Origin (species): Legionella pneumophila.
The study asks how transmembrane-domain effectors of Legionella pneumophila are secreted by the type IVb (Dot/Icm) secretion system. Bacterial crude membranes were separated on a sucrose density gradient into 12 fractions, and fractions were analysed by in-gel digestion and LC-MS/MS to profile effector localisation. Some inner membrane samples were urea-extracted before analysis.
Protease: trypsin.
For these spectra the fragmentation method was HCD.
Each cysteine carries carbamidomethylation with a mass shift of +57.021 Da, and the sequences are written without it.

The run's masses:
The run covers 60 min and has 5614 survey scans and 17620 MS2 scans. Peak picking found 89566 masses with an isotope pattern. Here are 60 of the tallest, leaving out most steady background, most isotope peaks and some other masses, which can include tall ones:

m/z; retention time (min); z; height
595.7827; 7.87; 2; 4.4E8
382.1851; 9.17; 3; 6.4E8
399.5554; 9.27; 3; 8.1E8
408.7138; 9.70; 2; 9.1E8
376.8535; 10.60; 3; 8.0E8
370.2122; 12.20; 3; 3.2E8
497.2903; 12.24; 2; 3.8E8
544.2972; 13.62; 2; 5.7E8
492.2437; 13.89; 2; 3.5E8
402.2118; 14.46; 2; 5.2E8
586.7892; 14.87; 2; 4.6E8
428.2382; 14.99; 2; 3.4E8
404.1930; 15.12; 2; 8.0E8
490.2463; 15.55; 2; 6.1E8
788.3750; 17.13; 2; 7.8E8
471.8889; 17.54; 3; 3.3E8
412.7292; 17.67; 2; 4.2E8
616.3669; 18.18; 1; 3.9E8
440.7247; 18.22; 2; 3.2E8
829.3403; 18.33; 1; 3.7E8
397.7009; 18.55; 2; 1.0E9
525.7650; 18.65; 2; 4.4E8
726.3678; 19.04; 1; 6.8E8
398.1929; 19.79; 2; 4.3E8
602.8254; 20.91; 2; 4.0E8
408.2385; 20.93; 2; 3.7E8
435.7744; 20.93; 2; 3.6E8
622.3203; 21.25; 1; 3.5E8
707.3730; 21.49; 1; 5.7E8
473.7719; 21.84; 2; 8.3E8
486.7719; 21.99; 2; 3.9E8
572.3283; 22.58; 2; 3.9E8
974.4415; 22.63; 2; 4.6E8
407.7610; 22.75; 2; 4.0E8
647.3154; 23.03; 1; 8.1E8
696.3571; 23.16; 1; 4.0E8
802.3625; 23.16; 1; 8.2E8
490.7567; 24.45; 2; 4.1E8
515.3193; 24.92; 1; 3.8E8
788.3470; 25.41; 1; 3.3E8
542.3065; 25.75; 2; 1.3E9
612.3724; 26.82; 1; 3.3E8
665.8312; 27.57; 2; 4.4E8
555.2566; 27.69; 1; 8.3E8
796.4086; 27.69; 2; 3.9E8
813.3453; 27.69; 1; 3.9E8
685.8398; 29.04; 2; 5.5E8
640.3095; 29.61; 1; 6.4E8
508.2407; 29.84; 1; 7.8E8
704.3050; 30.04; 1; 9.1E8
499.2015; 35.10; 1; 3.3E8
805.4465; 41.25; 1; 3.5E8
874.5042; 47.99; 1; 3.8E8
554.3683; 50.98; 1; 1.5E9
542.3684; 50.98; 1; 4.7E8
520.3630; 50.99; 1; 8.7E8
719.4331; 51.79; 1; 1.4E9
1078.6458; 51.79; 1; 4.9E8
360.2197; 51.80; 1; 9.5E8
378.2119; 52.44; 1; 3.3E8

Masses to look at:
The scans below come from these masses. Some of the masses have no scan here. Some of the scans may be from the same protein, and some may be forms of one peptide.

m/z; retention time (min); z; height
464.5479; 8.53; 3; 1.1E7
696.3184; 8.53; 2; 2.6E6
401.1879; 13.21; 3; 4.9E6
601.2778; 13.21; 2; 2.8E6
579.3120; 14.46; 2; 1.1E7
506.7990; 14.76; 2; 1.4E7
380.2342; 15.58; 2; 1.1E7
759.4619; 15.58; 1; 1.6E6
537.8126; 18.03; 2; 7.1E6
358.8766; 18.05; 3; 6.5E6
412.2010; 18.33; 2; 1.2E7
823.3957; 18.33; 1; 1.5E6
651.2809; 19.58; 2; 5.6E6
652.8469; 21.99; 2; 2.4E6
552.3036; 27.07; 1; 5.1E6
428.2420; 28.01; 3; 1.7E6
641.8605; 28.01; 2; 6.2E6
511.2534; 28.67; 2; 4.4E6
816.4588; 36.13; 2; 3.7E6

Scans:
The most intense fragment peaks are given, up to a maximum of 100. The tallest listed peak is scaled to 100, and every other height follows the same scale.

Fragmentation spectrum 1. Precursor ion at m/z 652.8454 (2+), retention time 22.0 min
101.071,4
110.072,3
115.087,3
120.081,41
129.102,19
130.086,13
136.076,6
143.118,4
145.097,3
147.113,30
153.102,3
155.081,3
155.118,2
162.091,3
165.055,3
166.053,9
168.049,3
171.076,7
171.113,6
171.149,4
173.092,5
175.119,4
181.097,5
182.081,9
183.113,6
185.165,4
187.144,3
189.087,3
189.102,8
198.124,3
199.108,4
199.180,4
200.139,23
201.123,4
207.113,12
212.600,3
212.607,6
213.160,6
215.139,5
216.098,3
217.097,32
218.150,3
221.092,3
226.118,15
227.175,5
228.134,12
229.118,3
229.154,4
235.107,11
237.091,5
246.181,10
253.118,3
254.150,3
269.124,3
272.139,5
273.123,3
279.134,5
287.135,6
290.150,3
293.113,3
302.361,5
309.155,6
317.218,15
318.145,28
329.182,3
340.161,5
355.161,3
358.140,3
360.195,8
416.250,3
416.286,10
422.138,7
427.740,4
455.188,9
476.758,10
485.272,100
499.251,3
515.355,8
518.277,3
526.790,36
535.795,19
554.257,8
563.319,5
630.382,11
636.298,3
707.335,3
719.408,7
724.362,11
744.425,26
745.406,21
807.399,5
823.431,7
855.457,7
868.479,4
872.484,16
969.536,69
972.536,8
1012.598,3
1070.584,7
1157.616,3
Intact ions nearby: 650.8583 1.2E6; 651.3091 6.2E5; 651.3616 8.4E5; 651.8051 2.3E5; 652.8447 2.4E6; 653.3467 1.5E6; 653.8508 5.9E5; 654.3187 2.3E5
Rank 1: FSTPQNDVVAVK
P(correct): 0.99
Peak annotations: 147.11: y1; 246.18: y2; 317.22: y3; 416.29: y4; 515.36: y5; 630.38: y6; 744.43: y7; 872.48: y8; 969.54: y9; 485.27: y9²⁺; 1070.58: y10; 535.80: y10²⁺; 1157.62: y11; 235.11: b2; 129.10: y1-H2O; 130.09: y1-NH3; 229.15: y2-NH3; 855.46: y8-NH3; 427.74: y8-H2O²⁺; 476.76: y9-NH3²⁺; 526.79: y10-H2O²⁺; 217.10: b2-H2O; 318.15: b3-H2O; 207.11: a2; 143.12: int VA-CO; 171.08: int ST-H2O; 171.11: int VA; 181.10: int TP-H2O; 189.09: int ST; 198.12: int PQ-CO; 199.11: int TP; 226.12: int PQ; 340.16: int PQN; 455.19: int PQND; 554.26: int PQNDV; 101.07: imm. Q; 120.08: imm. F

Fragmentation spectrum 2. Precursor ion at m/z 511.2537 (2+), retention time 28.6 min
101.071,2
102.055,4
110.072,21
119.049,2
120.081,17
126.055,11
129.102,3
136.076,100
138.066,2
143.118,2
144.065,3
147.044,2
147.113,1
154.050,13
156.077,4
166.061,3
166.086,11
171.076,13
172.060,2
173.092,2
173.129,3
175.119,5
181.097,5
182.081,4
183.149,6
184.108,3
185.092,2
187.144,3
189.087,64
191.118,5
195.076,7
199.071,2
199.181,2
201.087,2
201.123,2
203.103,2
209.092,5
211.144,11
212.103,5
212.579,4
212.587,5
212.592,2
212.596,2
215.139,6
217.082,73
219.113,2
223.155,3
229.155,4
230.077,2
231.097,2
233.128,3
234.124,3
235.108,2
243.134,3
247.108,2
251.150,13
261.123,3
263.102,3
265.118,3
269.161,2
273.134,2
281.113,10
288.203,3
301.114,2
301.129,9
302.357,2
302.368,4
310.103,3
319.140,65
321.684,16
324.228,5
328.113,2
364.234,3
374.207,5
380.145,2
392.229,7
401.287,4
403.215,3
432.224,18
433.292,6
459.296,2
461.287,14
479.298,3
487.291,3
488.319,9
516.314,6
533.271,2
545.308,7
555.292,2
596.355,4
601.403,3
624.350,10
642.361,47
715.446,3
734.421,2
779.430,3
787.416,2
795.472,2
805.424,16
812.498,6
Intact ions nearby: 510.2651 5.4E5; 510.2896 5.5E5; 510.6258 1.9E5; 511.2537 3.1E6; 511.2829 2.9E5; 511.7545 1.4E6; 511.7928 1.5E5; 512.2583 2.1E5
Rank 1: SEYPIIHY
P(correct): 0.99
Peak annotations: 182.08: y1; 319.14: y2; 432.22: y3; 545.31: y4; 642.36: y5; 321.68: y5²⁺; 805.42: y6; 403.22: y6²⁺; 217.08: b2; 380.15: b3; 301.13: y2-H2O; 199.07: b2-H2O; 189.09: a2; 183.15: int PI-CO; 211.14: int PI; 223.16: int IH-CO; 233.13: int YP-CO; 251.15: int IH; 261.12: int YP; 324.23: int PII; 364.23: int IIH; 374.21: int YPI; 461.29: int PIIH; 487.29: int YPII; 102.06: imm. E; 110.07: imm. H; 136.08: imm. Y

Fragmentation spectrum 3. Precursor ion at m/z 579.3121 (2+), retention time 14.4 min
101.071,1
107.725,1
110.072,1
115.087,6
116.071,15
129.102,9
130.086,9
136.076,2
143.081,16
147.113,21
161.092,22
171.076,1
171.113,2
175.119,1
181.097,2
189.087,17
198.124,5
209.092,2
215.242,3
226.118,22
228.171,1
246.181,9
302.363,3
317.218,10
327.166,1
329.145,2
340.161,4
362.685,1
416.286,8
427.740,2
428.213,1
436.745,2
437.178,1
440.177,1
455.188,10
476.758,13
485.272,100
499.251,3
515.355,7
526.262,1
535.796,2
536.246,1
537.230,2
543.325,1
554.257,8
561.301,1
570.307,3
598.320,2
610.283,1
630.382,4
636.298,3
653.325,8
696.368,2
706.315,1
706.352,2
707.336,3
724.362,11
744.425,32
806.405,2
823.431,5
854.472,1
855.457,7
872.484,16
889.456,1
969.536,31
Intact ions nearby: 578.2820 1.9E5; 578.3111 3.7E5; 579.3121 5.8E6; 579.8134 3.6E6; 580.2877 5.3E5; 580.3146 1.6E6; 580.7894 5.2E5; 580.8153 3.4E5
Relative to scan 1, this peptide measures about 147.07 Da lighter. The peaks in common include that scan's y4, y5, y6, y7, y8, y9, y9²⁺ and y10²⁺.
Rank 1: STPQNDVVAVK
P(correct): 0.99
Peak annotations: 147.11: y1; 246.18: y2; 317.22: y3; 416.29: y4; 515.36: y5; 630.38: y6; 744.43: y7; 872.48: y8; 436.75: y8²⁺; 969.54: y9; 485.27: y9²⁺; 535.80: y10²⁺; 189.09: b2; 129.10: y1-H2O; 130.09: y1-NH3; 228.17: y2-H2O; 854.47: y8-H2O; 855.46: y8-NH3; 427.74: y8-H2O²⁺; 476.76: y9-NH3²⁺; 171.08: b2-H2O; 161.09: a2; 570.31: precursor-H2O²⁺; 171.11: int VA; 198.12: int PQ-CO; 226.12: int PQ; 327.17: int TPQ; 329.15: int NDV; 340.16: int PQN; 428.21: int NDVV; 455.19: int PQND; 554.26: int PQNDV; 653.33: int PQNDVV; 101.07: imm. Q

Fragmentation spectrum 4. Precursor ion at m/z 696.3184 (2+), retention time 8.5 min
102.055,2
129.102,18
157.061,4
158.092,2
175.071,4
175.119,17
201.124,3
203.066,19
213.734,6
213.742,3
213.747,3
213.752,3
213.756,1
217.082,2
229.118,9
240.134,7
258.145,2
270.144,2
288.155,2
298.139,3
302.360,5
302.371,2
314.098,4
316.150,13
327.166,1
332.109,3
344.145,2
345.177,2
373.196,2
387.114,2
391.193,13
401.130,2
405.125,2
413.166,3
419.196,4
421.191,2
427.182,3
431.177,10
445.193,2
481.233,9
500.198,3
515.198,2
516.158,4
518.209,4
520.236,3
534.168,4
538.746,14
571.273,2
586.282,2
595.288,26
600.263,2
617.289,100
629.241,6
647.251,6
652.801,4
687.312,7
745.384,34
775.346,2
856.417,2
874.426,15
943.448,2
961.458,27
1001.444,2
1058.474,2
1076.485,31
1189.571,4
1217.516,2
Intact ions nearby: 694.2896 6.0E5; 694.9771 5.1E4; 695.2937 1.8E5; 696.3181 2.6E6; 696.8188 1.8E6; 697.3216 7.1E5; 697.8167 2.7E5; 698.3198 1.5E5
Rank 1: SDIDSEKPESER
P(correct): 0.99
Peak annotations: 175.12: y1; 391.19: y3; 520.24: y4; 617.29: y5; 745.38: y6; 373.20: y6²⁺; 874.43: y7; 961.46: y8; 481.23: y8²⁺; 1076.49: y9; 538.75: y9²⁺; 1189.57: y10; 595.29: y10²⁺; 652.80: y11²⁺; 203.07: b2; 316.15: b3; 431.18: b4; 518.21: b5; 647.25: b6; 775.35: b7; 1001.44: b9; 1217.52: b11; 158.09: y1-NH3; 600.26: y5-NH3; 856.42: y7-H2O; 943.45: y8-H2O; 1058.47: y9-H2O; 586.28: y10-H2O²⁺; 298.14: b3-H2O; 413.17: b4-H2O; 500.20: b5-H2O; 629.24: b6-H2O; 175.07: a2; 288.16: a3; 687.31: precursor-H2O²⁺; 201.12: int DI-CO; 217.08: int SE; 229.12: int DI; 240.13: int EK-H2O; 258.15: int EK; 314.10: int DSE-H2O; 327.17: int SEK-H2O; 332.11: int DSE; 344.15: int DID; 345.18: int SEK; 445.19: int IDSE; 102.06: imm. E

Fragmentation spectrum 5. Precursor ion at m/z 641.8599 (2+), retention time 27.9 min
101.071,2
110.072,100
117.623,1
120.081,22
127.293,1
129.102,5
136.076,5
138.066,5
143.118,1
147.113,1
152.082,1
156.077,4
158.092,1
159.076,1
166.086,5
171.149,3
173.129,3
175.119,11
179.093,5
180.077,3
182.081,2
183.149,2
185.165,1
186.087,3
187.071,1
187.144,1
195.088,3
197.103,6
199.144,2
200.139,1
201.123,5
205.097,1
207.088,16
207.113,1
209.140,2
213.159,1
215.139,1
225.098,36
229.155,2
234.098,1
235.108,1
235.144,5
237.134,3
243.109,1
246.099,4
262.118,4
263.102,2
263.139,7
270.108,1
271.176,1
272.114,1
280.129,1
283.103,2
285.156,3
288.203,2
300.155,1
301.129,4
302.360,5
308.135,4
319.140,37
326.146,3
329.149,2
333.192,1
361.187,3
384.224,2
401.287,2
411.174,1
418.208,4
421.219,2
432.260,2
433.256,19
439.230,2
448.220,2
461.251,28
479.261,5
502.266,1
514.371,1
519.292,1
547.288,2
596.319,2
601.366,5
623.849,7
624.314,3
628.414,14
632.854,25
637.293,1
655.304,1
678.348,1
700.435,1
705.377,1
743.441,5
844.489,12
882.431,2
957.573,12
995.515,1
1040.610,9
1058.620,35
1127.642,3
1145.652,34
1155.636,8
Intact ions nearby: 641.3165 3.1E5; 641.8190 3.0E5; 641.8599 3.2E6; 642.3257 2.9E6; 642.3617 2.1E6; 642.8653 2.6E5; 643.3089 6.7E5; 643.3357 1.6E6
Rank 1: HSTLTDNLLLR
P(correct): 0.99
Peak annotations: 175.12: y1; 288.20: y2; 401.29: y3; 514.37: y4; 628.41: y5; 743.44: y6; 844.49: y7; 957.57: y8; 1058.62: y9; 1145.65: y10; 225.10: b2; 326.15: b3; 439.23: b4; 655.30: b6; 882.43: b8; 995.52: b9; 158.09: y1-NH3; 271.18: y2-NH3; 1040.61: y9-H2O; 1127.64: y10-H2O; 207.09: b2-H2O; 308.14: b3-H2O; 421.22: b4-H2O; 637.29: b6-H2O; 197.10: a2; 632.85: precursor-H2O²⁺; 187.14: int TL-CO; 215.14: int TL; 110.07: imm. H

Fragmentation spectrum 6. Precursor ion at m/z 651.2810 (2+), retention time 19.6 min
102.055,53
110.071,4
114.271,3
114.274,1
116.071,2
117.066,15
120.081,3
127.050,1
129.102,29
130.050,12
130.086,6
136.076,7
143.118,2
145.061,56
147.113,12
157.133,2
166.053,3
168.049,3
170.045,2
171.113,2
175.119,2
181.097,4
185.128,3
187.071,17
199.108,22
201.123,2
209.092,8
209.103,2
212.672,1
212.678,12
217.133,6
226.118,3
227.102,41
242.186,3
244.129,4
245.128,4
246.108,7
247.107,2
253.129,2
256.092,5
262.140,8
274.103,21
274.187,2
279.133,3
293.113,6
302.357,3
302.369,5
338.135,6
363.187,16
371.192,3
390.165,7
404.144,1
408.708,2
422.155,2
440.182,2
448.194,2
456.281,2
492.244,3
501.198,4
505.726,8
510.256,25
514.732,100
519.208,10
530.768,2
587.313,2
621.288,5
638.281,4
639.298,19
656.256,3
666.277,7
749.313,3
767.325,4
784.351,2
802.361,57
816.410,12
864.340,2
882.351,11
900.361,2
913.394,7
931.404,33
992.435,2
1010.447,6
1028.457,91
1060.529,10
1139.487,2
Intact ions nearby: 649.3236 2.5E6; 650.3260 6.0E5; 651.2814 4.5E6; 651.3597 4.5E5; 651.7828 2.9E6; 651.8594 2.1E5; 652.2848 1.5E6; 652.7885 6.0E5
Rank 1: SGEPEYEFTDK
P(correct): 0.99
Peak annotations: 147.11: y1; 262.14: y2; 363.19: y3; 510.26: y4; 639.30: y5; 802.36: y6; 931.40: y7; 1028.46: y8; 514.73: y8²⁺; 145.06: b2; 274.10: b3; 129.10: y1-H2O; 130.09: y1-NH3; 244.13: y2-H2O; 492.24: y4-H2O; 621.29: y5-H2O; 784.35: y6-H2O; 913.39: y7-H2O; 1010.45: y8-H2O; 505.73: y8-H2O²⁺; 1139.49: y9-H2O; 127.05: b2-H2O; 256.09: b3-H2O; 117.07: a2; 246.11: a3; 187.07: int GE; 199.11: int EP-CO; 209.09: int EP-H2O; 227.10: int EP; 293.11: int EY; 390.17: int PEY; 404.14: int EYE-H2O; 422.16: int EYE; 440.18: int YEF; 519.21: int EPEY; 666.28: int PEYEF; 767.33: int PEYEFT; 102.06: imm. E; 120.08: imm. F; 136.08: imm. Y

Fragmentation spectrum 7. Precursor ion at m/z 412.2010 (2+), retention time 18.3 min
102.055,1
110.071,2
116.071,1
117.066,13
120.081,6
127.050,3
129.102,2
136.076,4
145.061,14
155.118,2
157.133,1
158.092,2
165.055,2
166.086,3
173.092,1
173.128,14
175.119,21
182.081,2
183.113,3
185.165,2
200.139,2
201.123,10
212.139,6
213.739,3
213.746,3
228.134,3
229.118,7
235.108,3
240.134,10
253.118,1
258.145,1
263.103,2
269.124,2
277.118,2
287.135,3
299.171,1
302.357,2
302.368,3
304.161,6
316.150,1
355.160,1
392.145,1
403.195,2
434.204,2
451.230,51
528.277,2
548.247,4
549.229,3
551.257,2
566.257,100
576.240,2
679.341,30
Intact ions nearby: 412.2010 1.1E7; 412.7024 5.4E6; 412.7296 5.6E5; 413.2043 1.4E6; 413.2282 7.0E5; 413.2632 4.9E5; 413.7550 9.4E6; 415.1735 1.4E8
Rank 1: GSLDFER
P(correct): 0.99
Peak annotations: 175.12: y1; 304.16: y2; 451.23: y3; 566.26: y4; 679.34: y5; 145.06: b2; 258.15: b3; 158.09: y1-NH3; 287.14: y2-NH3; 434.20: y3-NH3; 548.25: y4-H2O; 549.23: y4-NH3; 127.05: b2-H2O; 240.13: b3-H2O; 355.16: b4-H2O; 117.07: a2; 403.20: precursor-H2O²⁺; 173.13: int SL-CO; 183.11: int SL-H2O; 201.12: int SL; 229.12: int LD; 235.11: int DF-CO; 263.10: int DF; 277.12: int FE; 316.15: int SLD; 392.15: int DFE; 102.06: imm. E; 120.08: imm. F

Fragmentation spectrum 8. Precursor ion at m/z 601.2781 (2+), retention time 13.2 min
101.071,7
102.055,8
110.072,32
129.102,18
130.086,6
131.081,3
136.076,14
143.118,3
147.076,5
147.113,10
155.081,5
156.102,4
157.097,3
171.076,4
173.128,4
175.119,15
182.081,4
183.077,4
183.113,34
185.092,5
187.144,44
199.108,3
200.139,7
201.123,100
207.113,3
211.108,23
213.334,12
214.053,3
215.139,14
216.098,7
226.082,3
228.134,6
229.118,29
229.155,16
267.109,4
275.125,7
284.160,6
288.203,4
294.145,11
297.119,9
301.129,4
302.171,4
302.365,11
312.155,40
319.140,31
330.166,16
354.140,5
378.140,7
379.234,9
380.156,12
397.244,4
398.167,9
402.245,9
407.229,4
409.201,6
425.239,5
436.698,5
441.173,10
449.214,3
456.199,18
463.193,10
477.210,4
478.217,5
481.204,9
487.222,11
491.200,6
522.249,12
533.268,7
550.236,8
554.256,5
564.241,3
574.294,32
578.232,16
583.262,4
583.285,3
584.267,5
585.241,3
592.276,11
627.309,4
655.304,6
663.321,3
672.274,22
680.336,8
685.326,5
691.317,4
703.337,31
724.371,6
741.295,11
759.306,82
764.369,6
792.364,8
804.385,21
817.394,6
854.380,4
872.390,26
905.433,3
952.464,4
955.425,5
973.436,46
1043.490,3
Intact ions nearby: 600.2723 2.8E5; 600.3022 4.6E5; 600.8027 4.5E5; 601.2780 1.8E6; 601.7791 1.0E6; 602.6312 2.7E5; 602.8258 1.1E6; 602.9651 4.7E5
Rank 1: EVTLSSEHHY
P(correct): 0.99
Peak annotations: 182.08: y1; 319.14: y2; 456.20: y3; 585.24: y4; 672.27: y5; 759.31: y6; 380.16: y6²⁺; 872.39: y7; 436.70: y7²⁺; 973.44: y8; 487.22: y8²⁺; 229.12: b2; 330.17: b3; 301.13: y2-H2O; 741.30: y6-H2O; 854.38: y7-H2O; 955.43: y8-H2O; 478.22: y8-H2O²⁺; 211.11: b2-H2O; 312.16: b3-H2O; 425.24: b4-H2O; 102.06: a1; 201.12: a2; 302.17: a3; 592.28: precursor-H2O²⁺; 187.14: int TL-CO; 215.14: int TL; 267.11: int EH; 275.13: int HH; 354.14: int SEH; 441.17: int SSEH; 491.20: int SEHH; 110.07: imm. H; 136.08: imm. Y

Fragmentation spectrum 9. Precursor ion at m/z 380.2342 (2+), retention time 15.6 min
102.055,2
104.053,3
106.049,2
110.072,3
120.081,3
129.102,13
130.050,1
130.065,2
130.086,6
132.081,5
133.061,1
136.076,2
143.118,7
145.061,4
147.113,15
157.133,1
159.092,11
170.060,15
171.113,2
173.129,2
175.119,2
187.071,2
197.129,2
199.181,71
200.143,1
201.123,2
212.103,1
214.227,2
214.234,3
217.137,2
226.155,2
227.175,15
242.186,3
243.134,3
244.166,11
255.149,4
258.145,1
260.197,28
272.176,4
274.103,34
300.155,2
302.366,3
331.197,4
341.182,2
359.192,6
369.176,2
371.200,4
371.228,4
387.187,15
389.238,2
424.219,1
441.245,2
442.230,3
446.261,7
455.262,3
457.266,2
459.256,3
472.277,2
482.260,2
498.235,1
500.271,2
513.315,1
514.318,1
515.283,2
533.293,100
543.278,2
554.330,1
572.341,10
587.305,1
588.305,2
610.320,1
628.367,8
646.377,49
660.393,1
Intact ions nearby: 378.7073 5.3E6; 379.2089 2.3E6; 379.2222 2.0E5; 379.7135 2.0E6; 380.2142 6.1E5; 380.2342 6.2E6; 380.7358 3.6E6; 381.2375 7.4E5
Rank 1: ILSGEIK
P(correct): 0.99
Peak annotations: 147.11: y1; 260.20: y2; 389.24: y3; 446.26: y4; 533.29: y5; 646.38: y6; 227.18: b2; 371.23: b4; 500.27: b5; 129.10: y1-H2O; 130.09: y1-NH3; 242.19: y2-H2O; 515.28: y5-H2O; 258.15: y5-H2O²⁺; 628.37: y6-H2O; 482.26: b5-H2O; 199.18: a2; 472.28: a5; 145.06: int SG; 173.13: int LS-CO; 187.07: int GE; 201.12: int LS; 243.13: int EI; 274.10: int SGE; 300.16: int GEI; 387.19: int LSGE; 102.06: imm. E

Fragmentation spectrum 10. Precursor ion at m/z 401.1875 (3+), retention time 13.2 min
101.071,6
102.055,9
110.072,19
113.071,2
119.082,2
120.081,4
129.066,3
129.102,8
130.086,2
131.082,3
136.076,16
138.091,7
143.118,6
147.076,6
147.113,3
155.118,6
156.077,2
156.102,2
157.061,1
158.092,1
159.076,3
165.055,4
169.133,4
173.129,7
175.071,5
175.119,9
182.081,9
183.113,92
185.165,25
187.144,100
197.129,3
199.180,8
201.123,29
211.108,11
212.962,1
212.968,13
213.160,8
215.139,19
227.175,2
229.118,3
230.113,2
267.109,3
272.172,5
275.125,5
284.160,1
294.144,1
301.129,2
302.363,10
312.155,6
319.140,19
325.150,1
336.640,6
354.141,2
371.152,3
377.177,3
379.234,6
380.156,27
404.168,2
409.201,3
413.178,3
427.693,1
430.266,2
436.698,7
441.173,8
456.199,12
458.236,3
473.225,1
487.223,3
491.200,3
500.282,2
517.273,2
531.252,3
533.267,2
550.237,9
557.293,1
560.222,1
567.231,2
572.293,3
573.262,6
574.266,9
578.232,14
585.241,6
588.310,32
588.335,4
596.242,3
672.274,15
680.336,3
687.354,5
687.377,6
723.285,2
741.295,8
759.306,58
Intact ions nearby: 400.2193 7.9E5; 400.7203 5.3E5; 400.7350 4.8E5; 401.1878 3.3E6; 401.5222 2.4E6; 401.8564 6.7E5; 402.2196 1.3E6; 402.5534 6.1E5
Same neutral mass as scan 8, at another charge and at about the same time. Shared peaks include scan 8's y2, y3, y4, y5, y6, y6²⁺, y7²⁺ and y8²⁺.
Rank 1: EVTLSSEHHY
P(correct): 0.99
Peak annotations: 182.08: y1; 319.14: y2; 456.20: y3; 585.24: y4; 672.27: y5; 336.64: y5²⁺; 759.31: y6; 380.16: y6²⁺; 436.70: y7²⁺; 487.22: y8²⁺; 325.15: y8³⁺; 229.12: b2; 301.13: y2-H2O; 567.23: y4-H2O; 741.30: y6-H2O; 371.15: y6-H2O²⁺; 427.69: y7-H2O²⁺; 211.11: b2-H2O; 312.16: b3-H2O; 102.06: a1; 201.12: a2; 354.14: int SEH; 404.17: int EHH; 441.17: int SSEH; 491.20: int SEHH; 110.07: imm. H; 136.08: imm. Y

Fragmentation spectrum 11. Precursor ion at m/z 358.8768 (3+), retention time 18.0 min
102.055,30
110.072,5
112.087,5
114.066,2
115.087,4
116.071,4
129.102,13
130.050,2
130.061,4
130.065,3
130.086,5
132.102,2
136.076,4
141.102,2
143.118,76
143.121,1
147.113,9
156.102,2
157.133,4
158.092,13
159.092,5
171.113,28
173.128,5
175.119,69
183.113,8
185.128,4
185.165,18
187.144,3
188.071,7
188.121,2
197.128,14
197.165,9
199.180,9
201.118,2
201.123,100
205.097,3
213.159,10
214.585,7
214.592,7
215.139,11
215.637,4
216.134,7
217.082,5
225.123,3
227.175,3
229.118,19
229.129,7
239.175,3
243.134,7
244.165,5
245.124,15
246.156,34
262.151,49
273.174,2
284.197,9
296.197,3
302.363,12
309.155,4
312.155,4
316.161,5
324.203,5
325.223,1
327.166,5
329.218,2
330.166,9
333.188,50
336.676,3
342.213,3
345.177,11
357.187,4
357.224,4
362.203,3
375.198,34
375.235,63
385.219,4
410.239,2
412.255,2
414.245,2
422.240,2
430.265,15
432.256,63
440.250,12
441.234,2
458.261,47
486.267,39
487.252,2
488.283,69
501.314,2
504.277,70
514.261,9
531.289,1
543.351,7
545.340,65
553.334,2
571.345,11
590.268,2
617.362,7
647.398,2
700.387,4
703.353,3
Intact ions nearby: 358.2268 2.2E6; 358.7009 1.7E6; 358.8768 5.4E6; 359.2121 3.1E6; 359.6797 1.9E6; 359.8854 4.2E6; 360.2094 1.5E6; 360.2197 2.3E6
Rank 1: KSEILEISR
P(correct): 0.99
Peak annotations: 175.12: y1; 262.15: y2; 375.24: y3; 188.12: y3²⁺; 504.28: y4; 617.36: y5; 216.13: b2; 345.18: b3; 458.26: b4; 571.35: b5; 700.39: b6; 158.09: y1-NH3; 245.12: y2-NH3; 357.22: y3-H2O; 486.27: y4-H2O; 487.25: y4-NH3; 327.17: b3-H2O; 440.25: b4-H2O; 441.23: b4-NH3; 553.33: b5-H2O; 430.27: a4; 543.35: a5; 312.16: int SEI-H2O; 330.17: int SEI; 102.06: imm. E; 112.09: imm. R-NH3

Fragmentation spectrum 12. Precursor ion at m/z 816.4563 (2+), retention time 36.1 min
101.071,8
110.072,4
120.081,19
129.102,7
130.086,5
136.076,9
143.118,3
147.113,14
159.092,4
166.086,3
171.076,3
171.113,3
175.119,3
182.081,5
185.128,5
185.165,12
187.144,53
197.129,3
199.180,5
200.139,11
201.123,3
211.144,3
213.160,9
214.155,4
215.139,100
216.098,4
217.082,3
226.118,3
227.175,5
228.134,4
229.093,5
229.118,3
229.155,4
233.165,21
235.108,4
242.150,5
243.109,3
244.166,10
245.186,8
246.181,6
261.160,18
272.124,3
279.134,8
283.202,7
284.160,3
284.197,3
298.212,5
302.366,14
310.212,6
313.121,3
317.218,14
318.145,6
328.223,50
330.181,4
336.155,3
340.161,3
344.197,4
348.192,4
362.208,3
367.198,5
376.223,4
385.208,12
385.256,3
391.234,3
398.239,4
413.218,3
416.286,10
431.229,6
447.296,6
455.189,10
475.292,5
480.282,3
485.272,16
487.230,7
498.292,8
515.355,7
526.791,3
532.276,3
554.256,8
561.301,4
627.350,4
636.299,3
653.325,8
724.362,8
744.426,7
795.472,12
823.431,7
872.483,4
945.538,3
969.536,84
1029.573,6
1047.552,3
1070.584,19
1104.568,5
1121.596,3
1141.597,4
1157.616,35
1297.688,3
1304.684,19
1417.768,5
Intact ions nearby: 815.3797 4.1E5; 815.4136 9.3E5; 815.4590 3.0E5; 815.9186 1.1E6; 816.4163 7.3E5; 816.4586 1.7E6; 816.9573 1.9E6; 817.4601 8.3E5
Against scan 1, this peptide measures about 327.22 Da heavier. Shared peaks include scan 1's y4, y5, y7, y8, y9, y9²⁺, y10 and y11.
Rank 1: TLLFSTPQNDVVAVK
P(correct): 0.99
Peak annotations: 147.11: y1; 246.18: y2; 317.22: y3; 416.29: y4; 515.36: y5; 744.43: y7; 872.48: y8; 969.54: y9; 485.27: y9²⁺; 1070.58: y10; 1157.62: y11; 1304.68: y12; 1417.77: y13; 215.14: b2; 328.22: b3; 475.29: b4; 129.10: y1-H2O; 130.09: y1-NH3; 229.16: y2-NH3; 526.79: y10-H2O²⁺; 197.13: b2-H2O; 310.21: b3-H2O; 1297.69: b12-H2O; 187.14: a2; 447.30: a4; 143.12: int VA-CO; 171.11: int VA; 199.18: int LL-CO; 226.12: int PQ; 227.18: int LL; 233.17: int LF-CO; 235.11: int FS; 243.11: int QN; 261.16: int LF; 318.15: int FST-H2O; 330.18: int LFS-H2O; 336.16: int FST; 340.16: int PQN; 348.19: int LFS; 385.21: int DVVA; 455.19: int PQND; 554.26: int PQNDV; 653.33: int PQNDVV; 101.07: imm. Q; 120.08: imm. F

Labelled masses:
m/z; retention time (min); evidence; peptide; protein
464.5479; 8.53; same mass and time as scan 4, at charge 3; SDIDSEKPESER; sidJ
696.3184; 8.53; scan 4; SDIDSEKPESER; sidJ
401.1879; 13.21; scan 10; EVTLSSEHHY; sidJ
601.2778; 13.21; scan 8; EVTLSSEHHY; sidJ
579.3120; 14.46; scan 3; STPQNDVVAVK; sidJ
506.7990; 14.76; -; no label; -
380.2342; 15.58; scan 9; ILSGEIK; sidJ
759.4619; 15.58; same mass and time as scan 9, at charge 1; ILSGEIK; sidJ
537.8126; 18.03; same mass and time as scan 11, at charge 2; KSEILEISR; sidJ
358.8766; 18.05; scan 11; KSEILEISR; sidJ
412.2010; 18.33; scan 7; GSLDFER; sidJ
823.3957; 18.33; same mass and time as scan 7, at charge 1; GSLDFER; sidJ
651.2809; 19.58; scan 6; SGEPEYEFTDK; sidJ
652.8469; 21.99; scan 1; FSTPQNDVVAVK; sidJ
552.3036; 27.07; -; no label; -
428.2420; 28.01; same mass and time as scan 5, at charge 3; HSTLTDNLLLR; sidJ
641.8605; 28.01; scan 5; HSTLTDNLLLR; sidJ
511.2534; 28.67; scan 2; SEYPIIHY; sidJ
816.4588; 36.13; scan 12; TLLFSTPQNDVVAVK; sidJ

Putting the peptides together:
- Scans 1, 2, 3, 4, 5, 6, 7, 8, 9, 10, 11 and 12: 11 peptides of Calmodulin-dependent glutamylase SidJ (sidJ, Q5ZTK6). These scans cover residues 220-227, 302-312, 317-326, 353-367, 412-427, 703-713, 772-778 and 856-867 of its 873 residues.